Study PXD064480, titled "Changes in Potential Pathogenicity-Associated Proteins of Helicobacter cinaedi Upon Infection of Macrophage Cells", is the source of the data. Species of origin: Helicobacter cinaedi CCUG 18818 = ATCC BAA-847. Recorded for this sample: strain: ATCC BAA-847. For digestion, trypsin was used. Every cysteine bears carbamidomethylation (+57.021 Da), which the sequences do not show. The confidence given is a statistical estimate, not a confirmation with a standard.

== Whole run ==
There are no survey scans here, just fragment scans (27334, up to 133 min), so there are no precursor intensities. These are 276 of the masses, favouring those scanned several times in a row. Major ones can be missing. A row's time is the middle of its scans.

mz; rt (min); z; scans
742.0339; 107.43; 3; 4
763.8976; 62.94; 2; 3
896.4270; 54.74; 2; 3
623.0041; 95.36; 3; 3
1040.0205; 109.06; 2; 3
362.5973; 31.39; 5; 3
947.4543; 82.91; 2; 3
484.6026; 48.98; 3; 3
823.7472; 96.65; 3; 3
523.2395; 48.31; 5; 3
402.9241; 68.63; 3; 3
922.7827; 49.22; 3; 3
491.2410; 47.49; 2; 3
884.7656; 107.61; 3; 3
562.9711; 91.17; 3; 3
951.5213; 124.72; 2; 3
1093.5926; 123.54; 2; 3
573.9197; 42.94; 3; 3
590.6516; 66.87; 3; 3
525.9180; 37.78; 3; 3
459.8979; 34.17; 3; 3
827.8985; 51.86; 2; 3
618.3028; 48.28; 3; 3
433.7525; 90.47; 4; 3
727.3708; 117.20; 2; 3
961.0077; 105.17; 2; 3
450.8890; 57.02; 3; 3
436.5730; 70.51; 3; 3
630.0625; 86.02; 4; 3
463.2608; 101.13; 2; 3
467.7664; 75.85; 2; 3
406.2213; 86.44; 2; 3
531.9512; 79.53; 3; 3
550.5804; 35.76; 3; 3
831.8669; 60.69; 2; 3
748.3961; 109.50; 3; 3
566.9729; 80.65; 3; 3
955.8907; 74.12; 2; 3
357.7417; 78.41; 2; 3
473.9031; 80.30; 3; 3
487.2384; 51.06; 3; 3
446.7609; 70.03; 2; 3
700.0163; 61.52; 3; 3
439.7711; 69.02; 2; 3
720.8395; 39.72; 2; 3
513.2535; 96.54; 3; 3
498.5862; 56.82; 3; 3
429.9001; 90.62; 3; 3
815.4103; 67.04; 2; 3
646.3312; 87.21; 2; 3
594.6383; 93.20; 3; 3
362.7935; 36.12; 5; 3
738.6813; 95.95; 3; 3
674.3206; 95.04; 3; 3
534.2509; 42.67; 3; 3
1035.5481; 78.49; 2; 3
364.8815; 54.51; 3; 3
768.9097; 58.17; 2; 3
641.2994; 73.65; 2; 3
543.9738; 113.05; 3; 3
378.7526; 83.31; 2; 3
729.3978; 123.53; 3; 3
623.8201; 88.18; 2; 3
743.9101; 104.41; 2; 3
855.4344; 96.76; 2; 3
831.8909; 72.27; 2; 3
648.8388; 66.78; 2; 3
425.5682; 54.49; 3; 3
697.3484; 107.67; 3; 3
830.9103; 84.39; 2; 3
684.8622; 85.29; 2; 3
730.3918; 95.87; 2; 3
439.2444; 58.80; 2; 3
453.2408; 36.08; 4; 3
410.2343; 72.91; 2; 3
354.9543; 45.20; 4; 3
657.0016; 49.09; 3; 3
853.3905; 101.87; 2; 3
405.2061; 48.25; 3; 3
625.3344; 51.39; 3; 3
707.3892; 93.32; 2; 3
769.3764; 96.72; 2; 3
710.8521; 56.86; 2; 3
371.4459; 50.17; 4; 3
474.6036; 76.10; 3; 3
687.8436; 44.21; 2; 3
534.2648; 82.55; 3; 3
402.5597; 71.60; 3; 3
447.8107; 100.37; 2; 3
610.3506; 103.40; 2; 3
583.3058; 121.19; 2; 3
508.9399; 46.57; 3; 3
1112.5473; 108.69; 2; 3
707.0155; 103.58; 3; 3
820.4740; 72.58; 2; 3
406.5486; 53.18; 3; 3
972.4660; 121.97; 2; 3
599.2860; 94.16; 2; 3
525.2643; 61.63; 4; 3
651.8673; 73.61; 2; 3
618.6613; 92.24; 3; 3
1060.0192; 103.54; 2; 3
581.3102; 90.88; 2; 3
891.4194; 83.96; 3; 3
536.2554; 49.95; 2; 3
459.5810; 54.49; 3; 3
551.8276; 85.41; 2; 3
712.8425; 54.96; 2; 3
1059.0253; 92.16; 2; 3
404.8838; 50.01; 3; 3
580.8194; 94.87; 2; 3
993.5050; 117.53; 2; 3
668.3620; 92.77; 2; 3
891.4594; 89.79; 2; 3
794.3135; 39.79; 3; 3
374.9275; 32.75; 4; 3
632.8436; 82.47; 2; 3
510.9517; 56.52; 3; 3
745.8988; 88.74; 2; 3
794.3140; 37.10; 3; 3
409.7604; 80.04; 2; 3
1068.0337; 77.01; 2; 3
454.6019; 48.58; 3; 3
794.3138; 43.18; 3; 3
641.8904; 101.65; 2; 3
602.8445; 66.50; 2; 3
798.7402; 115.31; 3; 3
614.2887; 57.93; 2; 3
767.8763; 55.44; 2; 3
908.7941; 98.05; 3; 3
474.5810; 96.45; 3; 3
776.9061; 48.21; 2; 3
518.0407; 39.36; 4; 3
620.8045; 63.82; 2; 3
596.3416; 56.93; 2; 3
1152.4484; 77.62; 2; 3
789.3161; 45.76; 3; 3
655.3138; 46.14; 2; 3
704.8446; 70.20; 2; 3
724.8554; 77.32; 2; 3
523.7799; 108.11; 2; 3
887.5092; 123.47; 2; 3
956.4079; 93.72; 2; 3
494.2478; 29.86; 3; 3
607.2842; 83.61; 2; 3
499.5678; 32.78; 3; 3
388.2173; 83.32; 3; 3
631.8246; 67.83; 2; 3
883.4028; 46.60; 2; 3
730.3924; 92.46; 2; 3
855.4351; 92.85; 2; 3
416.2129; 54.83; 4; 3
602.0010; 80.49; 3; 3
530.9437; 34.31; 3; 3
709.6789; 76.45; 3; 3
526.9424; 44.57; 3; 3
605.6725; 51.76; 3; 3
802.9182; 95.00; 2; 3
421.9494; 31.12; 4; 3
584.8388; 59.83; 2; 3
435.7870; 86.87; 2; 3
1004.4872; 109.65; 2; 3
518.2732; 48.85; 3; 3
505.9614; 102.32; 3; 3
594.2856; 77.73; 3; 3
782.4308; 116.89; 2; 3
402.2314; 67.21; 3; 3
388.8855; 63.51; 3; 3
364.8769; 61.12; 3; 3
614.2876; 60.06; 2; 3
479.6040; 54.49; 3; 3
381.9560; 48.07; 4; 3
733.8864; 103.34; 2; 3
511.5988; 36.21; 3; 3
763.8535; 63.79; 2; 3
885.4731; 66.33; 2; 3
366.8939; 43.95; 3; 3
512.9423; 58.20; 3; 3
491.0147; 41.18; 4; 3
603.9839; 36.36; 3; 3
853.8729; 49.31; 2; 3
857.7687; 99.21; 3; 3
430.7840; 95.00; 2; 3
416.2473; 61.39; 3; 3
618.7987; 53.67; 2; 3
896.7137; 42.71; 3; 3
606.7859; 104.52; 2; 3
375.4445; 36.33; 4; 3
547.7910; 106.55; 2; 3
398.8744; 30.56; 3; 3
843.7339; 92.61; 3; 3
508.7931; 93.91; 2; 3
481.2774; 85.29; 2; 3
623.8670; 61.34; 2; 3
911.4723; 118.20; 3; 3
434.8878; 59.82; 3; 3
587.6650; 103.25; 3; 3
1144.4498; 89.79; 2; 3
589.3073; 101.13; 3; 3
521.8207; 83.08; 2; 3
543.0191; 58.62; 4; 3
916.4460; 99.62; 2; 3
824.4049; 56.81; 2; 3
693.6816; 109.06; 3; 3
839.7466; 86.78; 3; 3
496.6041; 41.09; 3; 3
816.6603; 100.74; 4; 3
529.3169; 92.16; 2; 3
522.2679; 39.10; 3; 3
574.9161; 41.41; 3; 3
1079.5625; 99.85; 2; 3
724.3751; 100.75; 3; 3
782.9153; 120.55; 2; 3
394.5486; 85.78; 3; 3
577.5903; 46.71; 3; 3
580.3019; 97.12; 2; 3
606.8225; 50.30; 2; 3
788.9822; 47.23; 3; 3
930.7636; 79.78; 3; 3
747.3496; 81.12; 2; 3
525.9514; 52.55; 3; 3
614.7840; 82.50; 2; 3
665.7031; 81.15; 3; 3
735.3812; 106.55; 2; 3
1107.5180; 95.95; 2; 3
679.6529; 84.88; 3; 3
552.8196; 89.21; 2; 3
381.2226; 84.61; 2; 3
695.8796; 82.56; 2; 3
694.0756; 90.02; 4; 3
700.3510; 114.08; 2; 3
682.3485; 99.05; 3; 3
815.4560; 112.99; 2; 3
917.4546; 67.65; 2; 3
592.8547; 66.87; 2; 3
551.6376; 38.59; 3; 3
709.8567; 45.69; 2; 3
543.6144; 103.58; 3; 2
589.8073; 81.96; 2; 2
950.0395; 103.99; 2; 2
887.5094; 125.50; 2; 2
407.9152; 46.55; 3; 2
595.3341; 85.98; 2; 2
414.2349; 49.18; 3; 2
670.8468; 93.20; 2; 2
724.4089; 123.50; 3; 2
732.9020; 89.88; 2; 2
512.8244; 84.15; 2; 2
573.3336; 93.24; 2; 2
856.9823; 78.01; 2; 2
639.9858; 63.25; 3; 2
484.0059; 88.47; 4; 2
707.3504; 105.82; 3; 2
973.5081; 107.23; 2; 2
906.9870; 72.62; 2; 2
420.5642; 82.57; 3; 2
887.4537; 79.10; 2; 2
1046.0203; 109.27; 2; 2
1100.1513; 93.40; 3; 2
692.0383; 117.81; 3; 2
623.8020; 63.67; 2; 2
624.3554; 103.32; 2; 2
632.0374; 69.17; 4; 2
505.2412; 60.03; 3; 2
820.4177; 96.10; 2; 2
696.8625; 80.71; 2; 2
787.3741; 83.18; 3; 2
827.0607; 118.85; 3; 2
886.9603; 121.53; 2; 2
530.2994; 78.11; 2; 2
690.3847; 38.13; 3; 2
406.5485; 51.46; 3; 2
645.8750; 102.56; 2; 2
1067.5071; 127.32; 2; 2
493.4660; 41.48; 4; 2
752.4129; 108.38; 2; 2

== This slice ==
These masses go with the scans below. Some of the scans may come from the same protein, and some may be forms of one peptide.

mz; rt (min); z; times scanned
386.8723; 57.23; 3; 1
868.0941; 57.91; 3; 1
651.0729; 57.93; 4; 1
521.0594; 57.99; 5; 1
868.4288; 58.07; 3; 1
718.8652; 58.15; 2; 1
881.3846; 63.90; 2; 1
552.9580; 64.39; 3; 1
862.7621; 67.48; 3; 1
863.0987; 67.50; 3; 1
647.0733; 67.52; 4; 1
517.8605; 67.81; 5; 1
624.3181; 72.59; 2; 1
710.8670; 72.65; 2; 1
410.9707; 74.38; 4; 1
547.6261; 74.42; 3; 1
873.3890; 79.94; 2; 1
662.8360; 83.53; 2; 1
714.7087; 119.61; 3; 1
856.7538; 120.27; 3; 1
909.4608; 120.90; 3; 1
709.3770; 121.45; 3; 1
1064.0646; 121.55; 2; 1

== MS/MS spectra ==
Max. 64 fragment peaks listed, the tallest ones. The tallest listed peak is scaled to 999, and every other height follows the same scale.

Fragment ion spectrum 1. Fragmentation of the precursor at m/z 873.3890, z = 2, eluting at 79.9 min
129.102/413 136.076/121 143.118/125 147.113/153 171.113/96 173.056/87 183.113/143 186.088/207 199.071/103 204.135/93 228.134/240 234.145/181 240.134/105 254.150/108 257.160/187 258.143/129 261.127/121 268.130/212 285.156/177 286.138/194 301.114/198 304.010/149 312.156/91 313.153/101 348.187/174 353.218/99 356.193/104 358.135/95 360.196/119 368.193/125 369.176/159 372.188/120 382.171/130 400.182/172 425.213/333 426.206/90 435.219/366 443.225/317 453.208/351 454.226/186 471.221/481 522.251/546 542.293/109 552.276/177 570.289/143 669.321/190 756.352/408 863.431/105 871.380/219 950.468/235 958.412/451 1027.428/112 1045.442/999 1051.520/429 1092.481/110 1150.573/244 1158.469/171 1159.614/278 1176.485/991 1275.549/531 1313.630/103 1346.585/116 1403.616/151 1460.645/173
Explained peaks: 129.102 = y1-H2O, 143.118 = GL-CO internal, 147.113 = y1, 171.113 = GL internal, 173.056 = b2, 186.088 = GGA internal, 228.134 = GLG internal, 234.145 = y2, 258.143 = a3, 268.130 = b3-H2O, 285.156 = GLGG internal, 286.138 = b3, 348.187 = y3, 372.188 = a5, 382.171 = b5-H2O, 400.182 = b5, 435.219 = y4, 443.225 = a6, 453.208 = b6-H2O, 471.221 = b6, 522.251 = y5, 542.293 = a7, 552.276 = b7-H2O, 570.289 = b7, 669.321 = y6, 756.352 = y7, 871.380 = y8, 958.412 = y9, 1027.428 = y10-H2O, 1045.442 = y10, 1158.469 = y11-H2O, 1176.485 = y11, 1275.549 = y12, 1346.585 = y13, 1403.616 = y14, 1460.645 = y15
Sequence: DGLGGAVMSSDSFSSNSK (99%)
Source protein: Phosphoribosylformylglycinamidine synthase subunit PurL (purL, A0ABN0BDH4)

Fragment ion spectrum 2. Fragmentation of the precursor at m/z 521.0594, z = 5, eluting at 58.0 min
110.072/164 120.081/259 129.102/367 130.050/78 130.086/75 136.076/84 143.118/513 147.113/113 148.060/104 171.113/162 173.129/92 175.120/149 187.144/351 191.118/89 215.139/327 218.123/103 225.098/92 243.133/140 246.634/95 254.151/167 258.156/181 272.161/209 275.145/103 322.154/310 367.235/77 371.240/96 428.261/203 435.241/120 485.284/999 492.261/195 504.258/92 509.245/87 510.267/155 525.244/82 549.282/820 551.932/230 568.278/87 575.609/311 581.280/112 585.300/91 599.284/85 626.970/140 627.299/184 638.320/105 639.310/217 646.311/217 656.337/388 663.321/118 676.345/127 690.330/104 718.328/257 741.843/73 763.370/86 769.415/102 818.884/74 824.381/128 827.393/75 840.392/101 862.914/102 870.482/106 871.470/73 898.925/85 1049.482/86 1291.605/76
Explained peaks: 110.072 = immonium H, 120.081 = immonium F, 143.118 = GI-CO internal, 171.113 = GI internal, 175.120 = y1, 215.139 = a2, 218.123 = y3²⁺, 225.098 = SH internal, 243.133 = b2, 246.634 = y4²⁺, 258.156 = y2-CH4SO, 275.145 = y5²⁺, 322.154 = y2, 371.240 = y3-CH4SO, 428.261 = y4-CH4SO, 435.241 = y3, 485.284 = y5-CH4SO, 492.261 = y4, 509.245 = b13³⁺, 525.244 = b9²⁺, 549.282 = y5, 551.932 = b15³⁺, 575.609 = b16³⁺, 599.284 = b17³⁺, 646.311 = b11²⁺, 690.330 = a6, 718.328 = b6, 763.370 = b13²⁺, 818.884 = b15-NH3²⁺, 827.393 = b15²⁺, 862.914 = b16²⁺, 1049.482 = b9, 1291.605 = b11
Sequence: IESHNHPSFIEPHAGAATGVGGIM[+15.9949]R (99%)
Source protein: Phosphoribosylformylglycinamidine synthase subunit PurL (purL, A0ABN0BDH4)

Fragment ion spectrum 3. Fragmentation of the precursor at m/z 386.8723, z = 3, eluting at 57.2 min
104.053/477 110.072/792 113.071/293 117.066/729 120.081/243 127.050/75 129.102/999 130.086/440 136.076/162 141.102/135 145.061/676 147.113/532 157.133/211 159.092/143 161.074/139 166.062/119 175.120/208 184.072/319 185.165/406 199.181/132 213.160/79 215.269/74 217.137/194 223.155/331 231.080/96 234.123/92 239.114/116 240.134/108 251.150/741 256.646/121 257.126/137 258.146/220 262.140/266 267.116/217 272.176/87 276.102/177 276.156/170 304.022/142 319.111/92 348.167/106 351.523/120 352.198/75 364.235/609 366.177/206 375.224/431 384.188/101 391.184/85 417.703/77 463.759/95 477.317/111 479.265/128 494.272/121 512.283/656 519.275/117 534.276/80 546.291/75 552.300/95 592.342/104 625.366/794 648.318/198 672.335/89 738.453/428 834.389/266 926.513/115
Explained peaks: 104.053 = immonium M, 110.072 = immonium H, 117.066 = a2, 127.050 = b2-H2O, 129.102 = y1-H2O, 130.086 = y1-NH3, 145.061 = b2, 147.113 = y1, 223.155 = LH-CO internal, 251.150 = LH internal, 256.646 = y4²⁺, 262.140 = y2, 276.102 = SGM internal, 364.235 = ILH internal, 366.177 = HLD internal, 375.224 = y3, 463.759 = y8²⁺, 477.317 = ILHL internal, 479.265 = LHLD internal, 494.272 = y4-H2O, 512.283 = y4, 625.366 = y5, 738.453 = y6, 926.513 = y8
Sequence: SGSGMILHLDK isolated at M+1 (99%)
Source protein: Phosphoribosylformylglycinamidine synthase subunit PurL (purL, A0ABN0BDH4)

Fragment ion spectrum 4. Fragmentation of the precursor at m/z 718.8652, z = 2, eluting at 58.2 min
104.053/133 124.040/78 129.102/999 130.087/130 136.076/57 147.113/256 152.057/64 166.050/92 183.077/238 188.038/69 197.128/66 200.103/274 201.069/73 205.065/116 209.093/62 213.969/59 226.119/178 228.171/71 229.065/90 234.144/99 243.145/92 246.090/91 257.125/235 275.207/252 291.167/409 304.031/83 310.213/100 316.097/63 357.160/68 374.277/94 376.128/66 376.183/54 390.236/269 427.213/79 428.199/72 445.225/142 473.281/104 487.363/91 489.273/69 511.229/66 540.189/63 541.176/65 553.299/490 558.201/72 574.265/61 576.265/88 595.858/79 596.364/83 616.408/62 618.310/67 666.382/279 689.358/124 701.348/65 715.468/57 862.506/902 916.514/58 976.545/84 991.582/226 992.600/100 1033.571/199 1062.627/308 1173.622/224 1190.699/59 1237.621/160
Explained peaks: 104.053 = immonium M, 129.102 = y1-H2O, 130.087 = y1-NH3, 136.076 = immonium Y, 147.113 = y1, 183.077 = b2-NH3, 197.128 = PV internal, 200.103 = b2, 205.065 = GM[+15.9949] internal, 234.144 = y2, 257.125 = b3, 291.167 = y3, 310.213 = PVI internal, 376.128 = GM[+15.9949]GN internal, 390.236 = y4, 511.229 = b6-CH4SO, 553.299 = y5, 558.201 = b6-NH3, 666.382 = y6, 862.506 = y8, 976.545 = y9, 1033.571 = y10, 1173.622 = y12-CH4SO, 1237.621 = y12
Sequence: AQGM[+15.9949]GNPVIYVGSK (99%)
Source protein: Phosphoribosylformylglycinamidine synthase subunit PurL (purL, A0ABN0BDH4)
Looks chimeric with: MNKAEFVELVKK, charge 2, m/z 718.40; its peaks: 246.090 = b2, 275.207 = y2, 374.277 = y3, 445.225 = b4, 487.363 = y4, 574.265 = b5, 616.408 = y5, 715.468 = y6, 991.582 = y8, 1062.627 = y9

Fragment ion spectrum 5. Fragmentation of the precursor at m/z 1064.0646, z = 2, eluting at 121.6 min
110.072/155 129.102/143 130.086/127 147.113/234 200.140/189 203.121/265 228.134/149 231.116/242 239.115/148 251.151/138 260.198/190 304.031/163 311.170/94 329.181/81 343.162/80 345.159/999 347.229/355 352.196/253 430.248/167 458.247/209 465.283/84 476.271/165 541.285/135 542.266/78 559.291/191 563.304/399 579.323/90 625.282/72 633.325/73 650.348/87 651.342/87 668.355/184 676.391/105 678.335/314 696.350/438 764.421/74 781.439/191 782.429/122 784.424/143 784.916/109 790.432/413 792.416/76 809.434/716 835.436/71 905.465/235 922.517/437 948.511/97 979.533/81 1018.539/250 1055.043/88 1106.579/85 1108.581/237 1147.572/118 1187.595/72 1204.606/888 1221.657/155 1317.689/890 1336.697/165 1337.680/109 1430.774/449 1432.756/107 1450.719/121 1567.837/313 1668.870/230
Explained peaks: 110.072 = immonium H, 129.102 = y1-H2O, 130.086 = y1-NH3, 147.113 = y1, 200.140 = NI-CO internal, 203.121 = a2, 228.134 = NI internal, 231.116 = b2, 239.115 = TH internal, 251.151 = HL internal, 260.198 = y2, 311.170 = NIT-H2O internal, 329.181 = NIT internal, 343.162 = IDN internal, 345.159 = b3, 347.229 = y3, 352.196 = ITH internal, 430.248 = a4, 458.247 = b4, 465.283 = ITHL internal, 476.271 = y4, 541.285 = b5-H2O, 542.266 = b5-NH3, 559.291 = b5, 563.304 = y5, 650.348 = y12-H2O²⁺, 668.355 = a6, 676.391 = y6, 678.335 = b6-H2O, 696.350 = b6, 781.439 = a7, 784.424 = y14²⁺, 790.432 = y7, 792.416 = b7-NH3, 809.434 = b7, 905.465 = y8, 922.517 = b8, 948.511 = y17²⁺, 979.533 = b9, 1018.539 = y9, 1055.043 = prec-NH3²⁺, 1108.581 = b10, 1147.572 = y10, 1204.606 = y11, 1221.657 = b11, 1317.689 = y12, 1336.697 = b12, 1430.774 = y13, 1450.719 = b13, 1567.837 = y14, 1668.870 = y15
Sequence: MVNITHLLGEIDNLSESLK isolated at M+1 (99%)
Source protein: Phosphoribosylformylglycinamidine synthase subunit PurL (purL, A0ABN0BDH4)

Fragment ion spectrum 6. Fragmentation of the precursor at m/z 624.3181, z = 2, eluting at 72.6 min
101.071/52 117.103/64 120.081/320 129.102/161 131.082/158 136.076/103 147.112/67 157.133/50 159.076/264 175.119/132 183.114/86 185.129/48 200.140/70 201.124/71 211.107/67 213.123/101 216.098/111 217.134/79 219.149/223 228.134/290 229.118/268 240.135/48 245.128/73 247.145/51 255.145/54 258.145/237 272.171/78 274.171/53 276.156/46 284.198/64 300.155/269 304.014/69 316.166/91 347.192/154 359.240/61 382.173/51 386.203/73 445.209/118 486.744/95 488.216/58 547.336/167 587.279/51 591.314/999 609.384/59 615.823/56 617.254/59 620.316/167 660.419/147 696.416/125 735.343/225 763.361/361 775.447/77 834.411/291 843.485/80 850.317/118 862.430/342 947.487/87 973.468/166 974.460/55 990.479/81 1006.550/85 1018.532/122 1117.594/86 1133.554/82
Explained peaks: 101.071 = immonium Q, 120.081 = immonium F, 129.102 = y1-H2O, 131.082 = a2, 147.112 = y1, 159.076 = b2, 240.135 = b3-H2O, 258.145 = b3, 276.156 = y2, 316.166 = PFA internal, 347.192 = y3, 386.203 = b4, 445.209 = PFAE internal, 486.744 = y9-H2O²⁺, 591.314 = y5, 763.361 = y7, 862.430 = y8, 973.468 = y9-NH3
Sequence: SAVQVGDPFAEK (99%)
Source protein: Phosphoribosylformylglycinamidine synthase subunit PurL (purL, A0ABN0BDH4)
Looks chimeric with: FVSQYKNEVDLPFKR, charge 3, m/z 624.00; its peaks: 175.119 = y1, 247.145 = b2, 547.336 = y4, 660.419 = y5, 775.447 = y6, 1117.594 = y9

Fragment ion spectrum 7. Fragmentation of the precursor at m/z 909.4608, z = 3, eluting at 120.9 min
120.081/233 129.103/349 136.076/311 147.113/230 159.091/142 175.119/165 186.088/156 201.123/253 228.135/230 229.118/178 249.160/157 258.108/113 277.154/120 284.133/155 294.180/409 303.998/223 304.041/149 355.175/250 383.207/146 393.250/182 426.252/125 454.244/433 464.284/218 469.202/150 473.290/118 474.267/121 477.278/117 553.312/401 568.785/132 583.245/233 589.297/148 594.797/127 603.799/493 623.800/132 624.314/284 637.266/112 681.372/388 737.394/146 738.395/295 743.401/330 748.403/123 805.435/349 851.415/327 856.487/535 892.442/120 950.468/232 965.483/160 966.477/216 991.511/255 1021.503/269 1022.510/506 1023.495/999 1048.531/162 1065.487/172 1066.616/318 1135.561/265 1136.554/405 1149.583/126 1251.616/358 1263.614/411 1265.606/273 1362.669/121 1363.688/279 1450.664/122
Explained peaks: 120.081 = immonium F, 129.103 = y1-H2O, 147.113 = y1, 159.091 = immonium W, 186.088 = QG internal, 201.123 = ID-CO internal, 228.135 = VQ internal, 229.118 = ID internal, 277.154 = y2-NH3, 294.180 = y2, 355.175 = b3, 383.207 = PWV internal, 393.250 = y3, 426.252 = a4, 454.244 = b4, 464.284 = y4, 469.202 = PGENA internal, 553.312 = b5, 568.785 = y10²⁺, 624.314 = y5, 681.372 = b6, 737.394 = y6, 738.395 = b7, 966.477 = y8, 1021.503 = b10, 1023.495 = y9, 1135.561 = b11, 1251.616 = y11, 1263.614 = b13, 1362.669 = b14, 1363.688 = prec²⁺
Sequence: APWVVQGPGENAGVIDIGNN[+0.9840]LCAVFK (35%); else APWVVQGPGENAGVIDIGN[+0.9840]NLCAVFK (25%)
Source protein: Phosphoribosylformylglycinamidine synthase subunit PurL (purL, A0ABN0BDH4), if the peptide is right

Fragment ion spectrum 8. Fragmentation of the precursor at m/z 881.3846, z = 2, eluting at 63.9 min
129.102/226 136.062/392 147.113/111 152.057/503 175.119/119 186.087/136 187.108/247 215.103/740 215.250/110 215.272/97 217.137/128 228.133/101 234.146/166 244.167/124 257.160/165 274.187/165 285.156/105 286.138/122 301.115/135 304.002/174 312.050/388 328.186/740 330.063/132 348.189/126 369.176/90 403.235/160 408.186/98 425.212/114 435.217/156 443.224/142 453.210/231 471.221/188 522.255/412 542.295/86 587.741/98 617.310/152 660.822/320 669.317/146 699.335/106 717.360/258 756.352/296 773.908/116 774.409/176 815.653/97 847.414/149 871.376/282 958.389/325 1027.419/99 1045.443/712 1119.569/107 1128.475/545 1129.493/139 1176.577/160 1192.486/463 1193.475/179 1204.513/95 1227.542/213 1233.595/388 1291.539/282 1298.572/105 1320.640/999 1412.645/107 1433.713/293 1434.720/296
Compared with scan 1, the neutral mass is about 15.99 Da heavier. Shared peaks include scan 1's y2, y3, y4, y5, y6, y7, y8 and y10. Moved by the same mass: scan 1's y11 to 1192.486, y12 to 1291.539.
Explained peaks: 129.102 = y1-H2O, 147.113 = y1, 186.087 = GGA internal, 228.133 = GLG internal, 234.146 = y2, 285.156 = GLGG internal, 286.138 = b3, 348.189 = y3, 435.217 = y4, 443.224 = a6, 453.210 = b6-H2O, 471.221 = b6, 522.255 = y5, 587.741 = y11-H2O²⁺, 669.317 = y6, 756.352 = y7, 871.376 = y8, 1027.419 = y10-H2O, 1045.443 = y10, 1128.475 = y11-CH4SO, 1192.486 = y11, 1227.542 = y12-CH4SO, 1291.539 = y12
Sequence: DGLGGAVM[+15.9949]SSDSFSSNSK (99%)
Source protein: Phosphoribosylformylglycinamidine synthase subunit PurL (purL, A0ABN0BDH4)

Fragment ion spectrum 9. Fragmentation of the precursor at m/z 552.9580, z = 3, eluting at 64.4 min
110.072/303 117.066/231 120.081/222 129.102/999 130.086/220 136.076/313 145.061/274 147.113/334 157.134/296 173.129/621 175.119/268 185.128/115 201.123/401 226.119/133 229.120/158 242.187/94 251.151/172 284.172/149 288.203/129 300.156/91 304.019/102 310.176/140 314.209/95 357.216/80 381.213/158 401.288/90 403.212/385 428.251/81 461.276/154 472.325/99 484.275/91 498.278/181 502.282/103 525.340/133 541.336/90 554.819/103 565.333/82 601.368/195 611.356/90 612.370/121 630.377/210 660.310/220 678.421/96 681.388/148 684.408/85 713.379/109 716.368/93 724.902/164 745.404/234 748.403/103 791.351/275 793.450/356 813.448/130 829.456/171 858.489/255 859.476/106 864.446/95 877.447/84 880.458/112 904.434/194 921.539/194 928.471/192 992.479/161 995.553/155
Explained peaks: 110.072 = immonium H, 117.066 = a2, 145.061 = b2, 175.119 = y1, 357.216 = LDK internal, 403.212 = y3, 498.278 = y8²⁺, 502.282 = y4, 554.819 = y9²⁺, 611.356 = y10²⁺, 630.377 = y5, 745.404 = y6, 858.489 = y7, 995.553 = y8
Sequence: SGSGM[+15.9949]ILHLDKVPMR (99%)
Source protein: Phosphoribosylformylglycinamidine synthase subunit PurL (purL, A0ABN0BDH4)
Looks chimeric with: ALKDLAIAYK, charge 2, m/z 553.34; its peaks: 147.113 = y1, 185.128 = b2, 310.176 = y2, 381.213 = y3, 428.251 = b4, 541.336 = b5, 565.333 = y5, 612.370 = b6, 678.421 = y6, 793.450 = y7, 921.539 = y8

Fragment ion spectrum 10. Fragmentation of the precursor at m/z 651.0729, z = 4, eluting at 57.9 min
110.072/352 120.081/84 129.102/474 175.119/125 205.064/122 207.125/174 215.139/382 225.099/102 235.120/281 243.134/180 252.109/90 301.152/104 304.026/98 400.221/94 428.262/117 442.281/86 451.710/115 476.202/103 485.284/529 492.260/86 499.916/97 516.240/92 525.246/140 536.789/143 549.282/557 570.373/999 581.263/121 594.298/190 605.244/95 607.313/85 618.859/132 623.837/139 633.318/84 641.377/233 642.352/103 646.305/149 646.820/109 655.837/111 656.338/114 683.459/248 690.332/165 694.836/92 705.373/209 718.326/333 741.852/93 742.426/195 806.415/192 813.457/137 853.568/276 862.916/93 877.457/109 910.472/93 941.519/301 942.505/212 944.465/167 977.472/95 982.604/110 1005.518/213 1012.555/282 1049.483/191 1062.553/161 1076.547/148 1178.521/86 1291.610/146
The same neutral mass as scan 2, in a different charge state and at about the same time. Shared peaks include scan 2's b9, b9²⁺, b11, b11²⁺, b16²⁺, y1, y4 and y5.
Explained peaks: 110.072 = immonium H, 120.081 = immonium F, 175.119 = y1, 215.139 = a2, 243.134 = b2, 301.152 = GAAT internal, 428.262 = y4-CH4SO, 451.710 = b8²⁺, 476.202 = SHNH internal, 485.284 = y5-CH4SO, 492.260 = y4, 516.240 = b9-H2O²⁺, 525.246 = b9²⁺, 549.282 = y5, 581.263 = b5, 607.313 = y13²⁺, 623.837 = y14-CH4SO²⁺, 641.377 = y7-CH4SO, 646.305 = b11²⁺, 646.820 = prec-NH3⁴⁺, 655.837 = y14²⁺, 656.338 = y14²⁺ M+1, 690.332 = a6, 694.836 = b12²⁺, 705.373 = y7, 718.326 = b6, 742.426 = y8-CH4SO, 806.415 = y8, 813.457 = y9-CH4SO, 862.916 = b16²⁺, 877.457 = y9, 941.519 = y11-CH4SO, 977.472 = b19²⁺, 1005.518 = y11, 1012.555 = y12-CH4SO, 1049.483 = b9, 1076.547 = y12, 1291.610 = b11
Sequence: IESHNHPSFIEPHAGAATGVGGIM[+15.9949]R (99%)
Source protein: Phosphoribosylformylglycinamidine synthase subunit PurL (purL, A0ABN0BDH4)

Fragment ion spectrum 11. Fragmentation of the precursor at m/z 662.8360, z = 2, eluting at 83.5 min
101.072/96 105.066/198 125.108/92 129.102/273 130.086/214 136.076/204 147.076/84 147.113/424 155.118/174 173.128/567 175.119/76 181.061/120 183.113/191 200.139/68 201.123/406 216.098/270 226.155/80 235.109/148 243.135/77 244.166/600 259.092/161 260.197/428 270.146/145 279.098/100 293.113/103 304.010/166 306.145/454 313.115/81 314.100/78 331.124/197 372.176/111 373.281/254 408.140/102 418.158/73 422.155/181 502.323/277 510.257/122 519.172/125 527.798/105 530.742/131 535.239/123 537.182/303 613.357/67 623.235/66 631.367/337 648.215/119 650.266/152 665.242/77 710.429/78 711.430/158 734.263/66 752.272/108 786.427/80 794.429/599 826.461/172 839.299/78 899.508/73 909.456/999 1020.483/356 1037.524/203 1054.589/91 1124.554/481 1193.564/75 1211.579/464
Explained peaks: 101.072 = immonium Q, 129.102 = y1-H2O, 130.086 = y1-NH3, 136.076 = immonium Y, 147.113 = y1, 173.128 = a2, 183.113 = b2-H2O, 201.123 = b2, 216.098 = SQ internal, 243.135 = EI internal, 259.092 = EE internal, 260.197 = y2, 270.146 = b3-H2O, 279.098 = DY internal, 293.113 = YE internal, 313.115 = SQD-H2O internal, 331.124 = SQD internal, 372.176 = EEI internal, 373.281 = y3, 408.140 = DYE internal, 418.158 = SSQD internal, 422.155 = YEE internal, 502.323 = y4, 510.257 = y8-H2O²⁺, 535.239 = YEEI internal, 537.182 = DYEE internal, 613.357 = y5-H2O, 631.367 = y5, 794.429 = y6, 909.456 = y7, 1020.483 = y8-NH3, 1037.524 = y8, 1124.554 = y9, 1193.564 = y10-H2O, 1211.579 = y10
Sequence: LSSQDYEEILK (99%)
Source protein: Phosphoribosylformylglycinamidine synthase subunit PurL (purL, A0ABN0BDH4)

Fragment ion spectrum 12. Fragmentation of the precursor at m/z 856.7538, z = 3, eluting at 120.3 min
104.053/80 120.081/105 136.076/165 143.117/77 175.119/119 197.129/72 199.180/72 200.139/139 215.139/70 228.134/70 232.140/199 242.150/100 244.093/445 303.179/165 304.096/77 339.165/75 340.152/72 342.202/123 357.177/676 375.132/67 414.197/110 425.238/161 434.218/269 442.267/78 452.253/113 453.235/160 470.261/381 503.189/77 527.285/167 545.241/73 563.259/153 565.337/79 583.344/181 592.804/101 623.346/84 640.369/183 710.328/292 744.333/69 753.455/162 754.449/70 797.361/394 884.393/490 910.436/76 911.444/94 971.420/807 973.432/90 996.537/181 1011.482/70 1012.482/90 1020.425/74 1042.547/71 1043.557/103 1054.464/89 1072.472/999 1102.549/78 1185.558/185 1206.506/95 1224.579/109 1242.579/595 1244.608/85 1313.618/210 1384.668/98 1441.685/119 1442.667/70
Explained peaks: 104.053 = immonium M, 120.081 = immonium F, 175.119 = y1, 197.129 = LT-H2O internal, 215.139 = LT internal, 232.140 = y2, 242.150 = IQ internal, 244.093 = b2, 303.179 = y3, 304.096 = DMG internal, 339.165 = b3-H2O, 340.152 = b3-NH3, 342.202 = DLI internal, 357.177 = b3, 375.132 = QDM internal, 414.197 = GIQD internal, 434.218 = y4, 442.267 = a4, 452.253 = b4-H2O, 453.235 = b4-NH3, 470.261 = b4, 563.259 = y5, 565.337 = b5-H2O, 583.344 = b5, 623.346 = b6-NH3, 640.369 = b6, 710.328 = y6, 753.455 = b7, 797.361 = y7, 884.393 = y8, 971.420 = y9, 996.537 = b9, 1054.464 = y10-H2O, 1072.472 = y10, 1185.558 = y11, 1224.579 = y12-H2O, 1242.579 = y12, 1313.618 = y13, 1441.685 = y15
Sequence: QDLIIGIQDMGAAGLTSSSFEMAGR (99%)
Source protein: Phosphoribosylformylglycinamidine synthase subunit PurL (purL, A0ABN0BDH4)

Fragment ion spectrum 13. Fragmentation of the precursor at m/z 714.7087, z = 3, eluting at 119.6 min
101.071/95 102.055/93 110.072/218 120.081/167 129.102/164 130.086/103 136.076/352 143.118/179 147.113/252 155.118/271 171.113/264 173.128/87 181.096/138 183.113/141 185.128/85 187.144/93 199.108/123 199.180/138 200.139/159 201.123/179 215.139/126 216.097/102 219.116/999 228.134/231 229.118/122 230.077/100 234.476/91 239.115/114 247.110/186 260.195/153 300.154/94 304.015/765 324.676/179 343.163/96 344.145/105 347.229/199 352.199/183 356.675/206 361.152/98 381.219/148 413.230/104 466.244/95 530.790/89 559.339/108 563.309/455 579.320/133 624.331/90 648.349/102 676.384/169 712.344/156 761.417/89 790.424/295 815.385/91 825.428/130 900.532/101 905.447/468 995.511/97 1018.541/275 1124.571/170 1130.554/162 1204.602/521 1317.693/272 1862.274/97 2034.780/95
Explained peaks: 102.055 = immonium E, 110.072 = immonium H, 129.102 = y1-H2O, 130.086 = y1-NH3, 143.118 = LG-CO internal, 147.113 = y1, 171.113 = LG internal, 173.128 = LS-CO internal, 183.113 = b2-CH4SO, 187.144 = IT-CO internal, 200.139 = NI-CO internal, 201.123 = LS internal, 215.139 = IT internal, 219.116 = a2, 228.134 = NI internal, 229.118 = ID internal, 230.077 = DN internal, 239.115 = TH internal, 247.110 = b2, 260.195 = y2, 300.154 = LGE internal, 343.163 = IDN internal, 347.229 = y3, 352.199 = ITH internal, 356.675 = b6²⁺, 361.152 = b3, 563.309 = y5, 648.349 = b6-CH4SO, 676.384 = y6, 712.344 = b6, 790.424 = y7, 825.428 = b7, 905.447 = y8, 1018.541 = y9, 1124.571 = b10, 1130.554 = y10-NH3, 1204.602 = y11, 1317.693 = y12
Sequence: M[+15.9949]VNITHLLGEIDNLSESLK (99%)
Source protein: Phosphoribosylformylglycinamidine synthase subunit PurL (purL, A0ABN0BDH4)

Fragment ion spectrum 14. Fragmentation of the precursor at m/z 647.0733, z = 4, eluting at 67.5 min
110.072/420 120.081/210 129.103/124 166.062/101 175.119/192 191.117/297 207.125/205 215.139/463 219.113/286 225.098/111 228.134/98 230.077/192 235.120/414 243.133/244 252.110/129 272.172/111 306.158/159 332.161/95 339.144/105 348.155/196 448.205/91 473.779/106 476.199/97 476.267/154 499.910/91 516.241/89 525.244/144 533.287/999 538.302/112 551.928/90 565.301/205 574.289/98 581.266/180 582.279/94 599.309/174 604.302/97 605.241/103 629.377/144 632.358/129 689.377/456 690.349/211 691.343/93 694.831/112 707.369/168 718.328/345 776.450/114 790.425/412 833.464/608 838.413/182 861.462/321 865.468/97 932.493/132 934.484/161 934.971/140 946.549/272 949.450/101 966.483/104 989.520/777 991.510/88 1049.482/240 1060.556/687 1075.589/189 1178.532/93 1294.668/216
Relative to scan 2, this peptide measures about 16.00 Da lighter. Recurring here: scan 2's b2, b6, b9, b9²⁺, b15³⁺ and y1. Moved by the same mass: that scan's y2 to 306.158, y4 to 476.267, y5 to 533.287.
Explained peaks: 110.072 = immonium H, 120.081 = immonium F, 175.119 = y1, 207.125 = HP-CO internal, 215.139 = a2, 225.098 = SH internal, 228.134 = GGI internal, 235.120 = HP internal, 243.133 = b2, 252.110 = HN internal, 306.158 = y2, 332.161 = PSF internal, 339.144 = SHN internal, 476.199 = SHNH internal, 476.267 = y4, 516.241 = b9-H2O²⁺, 525.244 = b9²⁺, 533.287 = y5, 551.928 = b15³⁺, 574.289 = PSFIE internal, 581.266 = b5, 599.309 = y13²⁺, 632.358 = y6, 689.377 = y7, 694.831 = b12²⁺, 718.328 = b6, 790.425 = y8, 861.462 = y9, 932.493 = y10, 934.484 = y19²⁺, 989.520 = y11, 1049.482 = b9, 1060.556 = y12, 1294.668 = y14
Sequence: IESHNHPSFIEPHAGAATGVGGIMR (99%)
Source protein: Phosphoribosylformylglycinamidine synthase subunit PurL (purL, A0ABN0BDH4)

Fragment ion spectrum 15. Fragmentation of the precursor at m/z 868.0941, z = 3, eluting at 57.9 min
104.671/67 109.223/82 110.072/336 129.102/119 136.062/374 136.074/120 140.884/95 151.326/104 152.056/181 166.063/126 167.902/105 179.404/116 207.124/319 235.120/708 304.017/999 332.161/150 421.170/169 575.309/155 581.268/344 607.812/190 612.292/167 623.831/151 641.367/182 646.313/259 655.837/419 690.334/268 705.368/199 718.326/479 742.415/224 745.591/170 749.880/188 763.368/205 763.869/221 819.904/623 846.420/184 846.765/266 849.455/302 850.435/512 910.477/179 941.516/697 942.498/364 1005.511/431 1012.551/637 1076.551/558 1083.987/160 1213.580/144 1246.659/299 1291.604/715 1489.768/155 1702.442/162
Explained peaks: 110.072 = immonium H, 332.161 = PSF internal, 581.268 = b5, 646.313 = b11²⁺, 655.837 = y14²⁺, 690.334 = a6, 705.368 = y7, 718.326 = b6, 742.415 = y8-CH4SO, 763.368 = b13²⁺, 763.869 = b13²⁺ M+1, 846.420 = prec-CH4SO³⁺, 850.435 = y17²⁺, 941.516 = y11-CH4SO, 1005.511 = y11, 1012.551 = y12-CH4SO, 1076.551 = y12, 1246.659 = y14-CH4SO, 1291.604 = b11
Sequence: IESHNHPSFIEPHAGAATGVGGIM[+15.9949]R isolated at M+1 (90%)
Source protein: Phosphoribosylformylglycinamidine synthase subunit PurL (purL, A0ABN0BDH4)

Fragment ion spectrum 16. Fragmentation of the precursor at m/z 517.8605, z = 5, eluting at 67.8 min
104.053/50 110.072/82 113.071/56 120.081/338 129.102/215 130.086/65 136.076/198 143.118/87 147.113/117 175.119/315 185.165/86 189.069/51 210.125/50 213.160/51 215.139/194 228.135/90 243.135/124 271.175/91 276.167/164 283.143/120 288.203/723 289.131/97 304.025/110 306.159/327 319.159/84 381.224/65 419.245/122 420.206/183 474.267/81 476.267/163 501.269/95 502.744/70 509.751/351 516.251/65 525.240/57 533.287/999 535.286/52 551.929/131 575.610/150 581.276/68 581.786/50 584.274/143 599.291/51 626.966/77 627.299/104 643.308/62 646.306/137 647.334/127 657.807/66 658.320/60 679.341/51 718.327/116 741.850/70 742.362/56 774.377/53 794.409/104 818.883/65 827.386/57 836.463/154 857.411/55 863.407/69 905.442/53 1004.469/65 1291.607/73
The same neutral mass as scan 14, in a different charge state and at about the same time. The peaks in common include scan 14's b5, b6, b9²⁺, b15³⁺, y1, y2, y4 and y5.
Explained peaks: 104.053 = immonium M, 110.072 = immonium H, 120.081 = immonium F, 175.119 = y1, 210.125 = y3²⁺, 215.139 = a2, 228.135 = GGI internal, 243.135 = b2, 289.131 = y2-NH3, 306.159 = y2, 419.245 = y3, 476.267 = y4, 525.240 = b9²⁺, 533.287 = y5, 551.929 = b15³⁺, 575.610 = b16³⁺, 581.276 = b5, 581.786 = b10²⁺, 599.291 = b17³⁺, 646.306 = b11²⁺, 718.327 = b6, 818.883 = b15-NH3²⁺, 827.386 = b15²⁺, 1291.607 = b11
Sequence: IESHNHPSFIEPHAGAATGVGGIMR (99%)
Source protein: Phosphoribosylformylglycinamidine synthase subunit PurL (purL, A0ABN0BDH4)

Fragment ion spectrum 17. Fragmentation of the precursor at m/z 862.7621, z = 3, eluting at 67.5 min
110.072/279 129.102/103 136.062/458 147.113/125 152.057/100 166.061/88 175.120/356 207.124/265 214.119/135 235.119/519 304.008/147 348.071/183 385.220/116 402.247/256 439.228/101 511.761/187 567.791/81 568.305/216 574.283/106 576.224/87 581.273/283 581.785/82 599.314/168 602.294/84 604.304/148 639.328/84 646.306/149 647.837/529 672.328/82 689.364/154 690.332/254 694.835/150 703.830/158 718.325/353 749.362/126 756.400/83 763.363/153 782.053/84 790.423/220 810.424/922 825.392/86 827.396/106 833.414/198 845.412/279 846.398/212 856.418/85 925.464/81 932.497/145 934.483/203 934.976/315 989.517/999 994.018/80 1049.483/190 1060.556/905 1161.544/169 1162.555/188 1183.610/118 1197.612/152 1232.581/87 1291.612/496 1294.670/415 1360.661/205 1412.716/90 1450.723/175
Explained peaks: 110.072 = immonium H, 175.120 = y1, 207.124 = HP-CO internal, 214.119 = GVG internal, 235.119 = HP internal, 574.283 = PSFIE internal, 581.273 = b5, 581.785 = b10²⁺, 599.314 = y13²⁺, 639.328 = y14-NH3²⁺, 646.306 = b11²⁺, 647.837 = y14²⁺, 690.332 = a6, 694.835 = b12²⁺, 718.325 = b6, 763.363 = b13²⁺, 790.423 = y8, 827.396 = b15²⁺, 856.418 = prec-H2O³⁺, 925.464 = y19-H2O²⁺, 932.497 = y10, 934.483 = y19²⁺, 989.517 = y11, 1049.483 = b9, 1060.556 = y12, 1162.555 = b10, 1197.612 = y13, 1291.612 = b11, 1294.670 = y14
Sequence: IESHNHPSFIEPHAGAATGVGGIMR isolated at M+1 (99%)
Source protein: Phosphoribosylformylglycinamidine synthase subunit PurL (purL, A0ABN0BDH4)

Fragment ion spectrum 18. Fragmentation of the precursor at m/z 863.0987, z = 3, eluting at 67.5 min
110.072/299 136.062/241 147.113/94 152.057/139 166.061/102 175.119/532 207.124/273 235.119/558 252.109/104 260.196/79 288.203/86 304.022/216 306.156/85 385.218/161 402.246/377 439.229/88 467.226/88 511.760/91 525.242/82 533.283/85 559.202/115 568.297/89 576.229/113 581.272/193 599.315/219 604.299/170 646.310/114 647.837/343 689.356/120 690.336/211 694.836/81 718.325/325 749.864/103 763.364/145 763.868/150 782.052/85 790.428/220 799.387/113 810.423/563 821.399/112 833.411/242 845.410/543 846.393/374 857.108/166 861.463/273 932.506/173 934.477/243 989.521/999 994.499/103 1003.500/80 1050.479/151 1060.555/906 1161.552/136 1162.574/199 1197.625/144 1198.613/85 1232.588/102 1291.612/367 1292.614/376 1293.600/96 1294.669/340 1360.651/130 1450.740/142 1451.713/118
Explained peaks: 110.072 = immonium H, 175.119 = y1, 207.124 = HP-CO internal, 235.119 = HP internal, 252.109 = HN internal, 306.156 = y2, 439.229 = a4, 467.226 = b4, 525.242 = b9²⁺, 533.283 = y5, 581.272 = b5, 599.315 = y13²⁺, 646.310 = b11²⁺, 647.837 = y14²⁺, 690.336 = a6, 694.836 = b12²⁺, 718.325 = b6, 763.364 = b13²⁺, 763.868 = b13²⁺ M+1, 790.428 = y8, 861.463 = y9, 932.506 = y10, 934.477 = y19²⁺, 989.521 = y11, 994.499 = y20-NH3²⁺, 1060.555 = y12, 1162.574 = b10, 1197.625 = y13, 1291.612 = b11, 1292.614 = b11 M+1, 1294.669 = y14
Sequence: IESHNHPSFIEPHAGAATGVGGIMR isolated at M+2 (99%)
Source protein: Phosphoribosylformylglycinamidine synthase subunit PurL (purL, A0ABN0BDH4)

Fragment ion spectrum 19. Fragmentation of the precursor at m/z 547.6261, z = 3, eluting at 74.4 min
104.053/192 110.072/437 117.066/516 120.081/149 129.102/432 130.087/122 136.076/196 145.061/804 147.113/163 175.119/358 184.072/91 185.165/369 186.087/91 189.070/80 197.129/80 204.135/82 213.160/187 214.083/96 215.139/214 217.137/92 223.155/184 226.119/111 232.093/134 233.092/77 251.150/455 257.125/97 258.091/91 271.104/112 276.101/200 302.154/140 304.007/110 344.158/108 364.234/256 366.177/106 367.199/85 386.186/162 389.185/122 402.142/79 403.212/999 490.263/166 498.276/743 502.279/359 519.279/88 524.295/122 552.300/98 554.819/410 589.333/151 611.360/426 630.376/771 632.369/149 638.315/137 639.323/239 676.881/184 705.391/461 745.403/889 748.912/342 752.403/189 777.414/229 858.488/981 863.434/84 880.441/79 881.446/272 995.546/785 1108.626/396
Compared with scan 9, the neutral mass is about 16.00 Da lighter. Recurring here: scan 9's y4, y5, y6, y7, y8, y8²⁺, y9²⁺ and y10²⁺.
Explained peaks: 104.053 = immonium M, 110.072 = immonium H, 117.066 = a2, 145.061 = b2, 175.119 = y1, 189.070 = GM internal, 197.129 = VP internal, 214.083 = b3-H2O, 223.155 = LH-CO internal, 232.093 = b3, 251.150 = LH internal, 258.091 = SGM-H2O internal, 271.104 = b4-H2O, 276.101 = SGM internal, 302.154 = GMI internal, 364.234 = ILH internal, 366.177 = HLD internal, 386.186 = y3-NH3, 389.185 = SGMI internal, 402.142 = b5-H2O, 403.212 = y3, 498.276 = y8²⁺, 502.279 = y4, 554.819 = y9²⁺, 611.360 = y10²⁺, 630.376 = y5, 676.881 = y11²⁺, 705.391 = y12²⁺, 745.403 = y6, 748.912 = y13²⁺, 777.414 = y14²⁺, 858.488 = y7, 995.546 = y8, 1108.626 = y9
Sequence: SGSGMILHLDKVPMR (99%)
Source protein: Phosphoribosylformylglycinamidine synthase subunit PurL (purL, A0ABN0BDH4)

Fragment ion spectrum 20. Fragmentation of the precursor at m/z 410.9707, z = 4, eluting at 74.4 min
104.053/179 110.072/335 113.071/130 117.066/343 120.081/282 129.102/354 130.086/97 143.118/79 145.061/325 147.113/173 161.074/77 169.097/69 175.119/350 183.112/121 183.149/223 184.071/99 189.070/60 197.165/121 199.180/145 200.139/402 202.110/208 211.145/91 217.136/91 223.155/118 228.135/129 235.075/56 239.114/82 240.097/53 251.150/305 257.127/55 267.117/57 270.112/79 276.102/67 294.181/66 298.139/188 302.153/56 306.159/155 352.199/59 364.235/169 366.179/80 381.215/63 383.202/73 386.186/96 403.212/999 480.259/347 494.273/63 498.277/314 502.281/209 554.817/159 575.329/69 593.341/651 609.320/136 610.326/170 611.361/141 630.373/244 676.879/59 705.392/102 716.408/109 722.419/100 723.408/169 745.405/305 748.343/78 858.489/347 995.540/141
The same neutral mass as scan 19, in a different charge state and at about the same time. Shared peaks include scan 19's y6, y7, y8, y8²⁺, y9²⁺, y10²⁺, y11²⁺ and y12²⁺.
Explained peaks: 104.053 = immonium M, 110.072 = immonium H, 117.066 = a2, 145.061 = b2, 161.074 = GM-CO internal, 175.119 = y1, 189.070 = GM internal, 202.110 = y3²⁺, 223.155 = LH-CO internal, 251.150 = LH internal, 276.102 = SGM internal, 302.153 = GMI internal, 306.159 = y2, 364.235 = ILH internal, 366.179 = HLD internal, 386.186 = y3-NH3, 403.212 = y3, 494.273 = HLDK internal, 498.277 = y8²⁺, 502.281 = y4, 554.817 = y9²⁺, 611.361 = y10²⁺, 630.373 = y5, 676.879 = y11²⁺, 705.392 = y12²⁺, 745.405 = y6, 858.489 = y7, 995.540 = y8
Sequence: SGSGMILHLDKVPMR (99%)
Source protein: Phosphoribosylformylglycinamidine synthase subunit PurL (purL, A0ABN0BDH4)

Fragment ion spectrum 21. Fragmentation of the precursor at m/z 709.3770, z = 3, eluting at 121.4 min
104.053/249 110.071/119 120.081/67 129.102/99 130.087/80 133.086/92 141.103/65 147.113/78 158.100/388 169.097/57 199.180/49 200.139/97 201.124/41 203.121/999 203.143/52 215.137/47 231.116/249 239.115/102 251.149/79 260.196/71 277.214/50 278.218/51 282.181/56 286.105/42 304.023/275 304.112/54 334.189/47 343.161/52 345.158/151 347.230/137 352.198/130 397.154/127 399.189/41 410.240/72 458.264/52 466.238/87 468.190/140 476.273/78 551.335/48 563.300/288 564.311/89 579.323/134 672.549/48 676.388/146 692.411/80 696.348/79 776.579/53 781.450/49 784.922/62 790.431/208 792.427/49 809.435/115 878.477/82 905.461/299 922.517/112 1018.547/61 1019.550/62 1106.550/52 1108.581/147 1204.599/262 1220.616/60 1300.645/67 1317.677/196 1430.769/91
Compared with scan 13, the neutral mass is about 16.00 Da lighter. Shared peaks include that scan's y3, y5, y6, y7, y8, y9, y11 and y12. Shifted by that mass: scan 13's b2 to 231.116, b3 to 345.158, b6 to 696.348, b7 to 809.435, b10 to 1108.581.
Explained peaks: 104.053 = immonium M, 110.071 = immonium H, 129.102 = y1-H2O, 130.087 = y1-NH3, 147.113 = y1, 201.124 = LS internal, 203.121 = a2, 215.137 = IT internal, 231.116 = b2, 239.115 = TH internal, 251.149 = HL internal, 260.196 = y2, 286.105 = SES-H2O internal, 304.112 = SES internal, 334.189 = ITH-H2O internal, 343.161 = IDN internal, 345.158 = b3, 347.230 = y3, 352.198 = ITH internal, 458.264 = y4-H2O, 466.238 = NITH internal, 476.273 = y4, 563.300 = y5, 676.388 = y6, 696.348 = b6, 790.431 = y7, 809.435 = b7, 905.461 = y8, 922.517 = b8, 1018.547 = y9, 1019.550 = y9 M+1, 1108.581 = b10, 1204.599 = y11, 1317.677 = y12, 1430.769 = y13
Sequence: MVNITHLLGEIDNLSESLK (99%)
Source protein: Phosphoribosylformylglycinamidine synthase subunit PurL (purL, A0ABN0BDH4)

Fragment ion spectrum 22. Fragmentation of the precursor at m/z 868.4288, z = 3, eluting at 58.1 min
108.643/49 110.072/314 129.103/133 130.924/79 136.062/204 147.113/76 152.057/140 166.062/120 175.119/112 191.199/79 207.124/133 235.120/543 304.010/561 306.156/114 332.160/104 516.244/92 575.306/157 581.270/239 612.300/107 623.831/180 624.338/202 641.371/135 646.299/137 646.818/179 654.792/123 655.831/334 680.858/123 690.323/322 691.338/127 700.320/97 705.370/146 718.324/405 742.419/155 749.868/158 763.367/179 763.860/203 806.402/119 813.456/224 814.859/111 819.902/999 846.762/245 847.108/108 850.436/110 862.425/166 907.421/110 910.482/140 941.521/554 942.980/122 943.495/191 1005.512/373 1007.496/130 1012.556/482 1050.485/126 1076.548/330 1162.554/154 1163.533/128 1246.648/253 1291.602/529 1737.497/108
Explained peaks: 110.072 = immonium H, 175.119 = y1, 306.156 = PHA internal, 332.160 = PSF internal, 516.244 = b9-H2O²⁺, 581.270 = b5, 623.831 = y14-CH4SO²⁺, 624.338 = y14-CH4SO²⁺ M+1, 641.371 = y7-CH4SO, 646.299 = b11²⁺, 646.818 = y14-H2O²⁺, 655.831 = y14²⁺, 700.320 = b6-H2O, 705.370 = y7, 718.324 = b6, 742.419 = y8-CH4SO, 763.367 = b13²⁺, 813.456 = y9-CH4SO, 850.436 = y17²⁺, 1005.512 = y11, 1012.556 = y12-CH4SO, 1076.548 = y12, 1162.554 = b10, 1291.602 = b11
Sequence: IESHNHPSFIEPHAGAATGVGGIM[+15.9949]R isolated at M+2 (90%)
Source protein: Phosphoribosylformylglycinamidine synthase subunit PurL (purL, A0ABN0BDH4)

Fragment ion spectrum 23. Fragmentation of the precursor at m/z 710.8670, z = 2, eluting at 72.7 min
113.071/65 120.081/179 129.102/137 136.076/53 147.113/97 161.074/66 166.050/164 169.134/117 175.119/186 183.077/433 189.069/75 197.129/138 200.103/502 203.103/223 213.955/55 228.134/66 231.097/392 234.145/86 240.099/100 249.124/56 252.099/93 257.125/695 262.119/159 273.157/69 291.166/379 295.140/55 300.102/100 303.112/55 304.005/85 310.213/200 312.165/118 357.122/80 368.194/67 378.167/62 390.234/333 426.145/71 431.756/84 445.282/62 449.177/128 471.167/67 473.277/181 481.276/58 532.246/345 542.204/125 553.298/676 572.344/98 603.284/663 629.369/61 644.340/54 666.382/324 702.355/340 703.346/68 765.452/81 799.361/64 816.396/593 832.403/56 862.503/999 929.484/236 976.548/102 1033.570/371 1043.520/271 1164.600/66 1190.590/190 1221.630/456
Relative to scan 4, this peptide measures about 16.00 Da lighter. Shared peaks include scan 4's y2, y3, y4, y5, y6, y8, y9 and y10. Shifted by that mass: scan 4's y12 to 1221.630.
Explained peaks: 129.102 = y1-H2O, 136.076 = immonium Y, 147.113 = y1, 161.074 = GM-CO internal, 169.134 = PV-CO internal, 183.077 = b2-NH3, 189.069 = GM internal, 197.129 = PV internal, 200.103 = b2, 234.145 = y2, 240.099 = b3-NH3, 257.125 = b3, 273.157 = y3-H2O, 291.166 = y3, 303.112 = MGN internal, 310.213 = PVI internal, 368.194 = GNPV internal, 390.234 = y4, 431.756 = y8²⁺, 473.277 = PVIY internal, 542.204 = b6-NH3, 553.298 = y5, 572.344 = PVIYV internal, 629.369 = PVIYVG internal, 666.382 = y6, 702.355 = prec-NH3²⁺, 765.452 = y7, 862.503 = y8, 976.548 = y9, 1033.570 = y10, 1164.600 = y11, 1221.630 = y12
Sequence: AQGMGNPVIYVGSK (99%)
Source protein: Phosphoribosylformylglycinamidine synthase subunit PurL (purL, A0ABN0BDH4)

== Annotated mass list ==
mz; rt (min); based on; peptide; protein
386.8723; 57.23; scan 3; SGSGMILHLDK isolated at M+1; purL
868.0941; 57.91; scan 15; IESHNHPSFIEPHAGAATGVGGIM[+15.9949]R isolated at M+1; purL
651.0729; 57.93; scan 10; IESHNHPSFIEPHAGAATGVGGIM[+15.9949]R; purL
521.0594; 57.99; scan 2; IESHNHPSFIEPHAGAATGVGGIM[+15.9949]R; purL
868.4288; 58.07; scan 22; IESHNHPSFIEPHAGAATGVGGIM[+15.9949]R isolated at M+2; purL
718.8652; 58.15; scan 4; AQGM[+15.9949]GNPVIYVGSK; purL
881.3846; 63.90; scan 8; DGLGGAVM[+15.9949]SSDSFSSNSK; purL
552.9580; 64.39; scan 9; SGSGM[+15.9949]ILHLDKVPMR; purL
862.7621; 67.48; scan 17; IESHNHPSFIEPHAGAATGVGGIMR isolated at M+1; purL
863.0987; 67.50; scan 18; IESHNHPSFIEPHAGAATGVGGIMR isolated at M+2; purL
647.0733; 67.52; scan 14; IESHNHPSFIEPHAGAATGVGGIMR; purL
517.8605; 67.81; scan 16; IESHNHPSFIEPHAGAATGVGGIMR; purL
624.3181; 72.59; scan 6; SAVQVGDPFAEK; purL
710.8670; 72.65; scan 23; AQGMGNPVIYVGSK; purL
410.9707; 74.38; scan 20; SGSGMILHLDKVPMR; purL
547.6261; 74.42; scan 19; SGSGMILHLDKVPMR; purL
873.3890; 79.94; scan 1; DGLGGAVMSSDSFSSNSK; purL
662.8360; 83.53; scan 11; LSSQDYEEILK; purL
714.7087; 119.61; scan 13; M[+15.9949]VNITHLLGEIDNLSESLK; purL
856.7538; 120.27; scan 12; QDLIIGIQDMGAAGLTSSSFEMAGR; purL
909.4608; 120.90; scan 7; APWVVQGPGENAGVIDIGNN[+0.9840]LCAVFK (only a guess); purL, if the peptide is right
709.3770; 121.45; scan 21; MVNITHLLGEIDNLSESLK; purL
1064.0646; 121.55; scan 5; MVNITHLLGEIDNLSESLK isolated at M+1; purL

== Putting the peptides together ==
- Scans 1, 2, 3, 4, 5, 6, 8, 9, 10, 11, 12, 13, 14, 15, 16, 17, 18, 19, 20, 21, 22 and 23: 9 peptides of Phosphoribosylformylglycinamidine synthase subunit PurL (purL, A0ABN0BDH4). These scans cover residues 1-19, 23-33, 97-121, 209-222, 226-243, 247-258 and 270-309 of its 745 residues. Scan 7 may belong here too.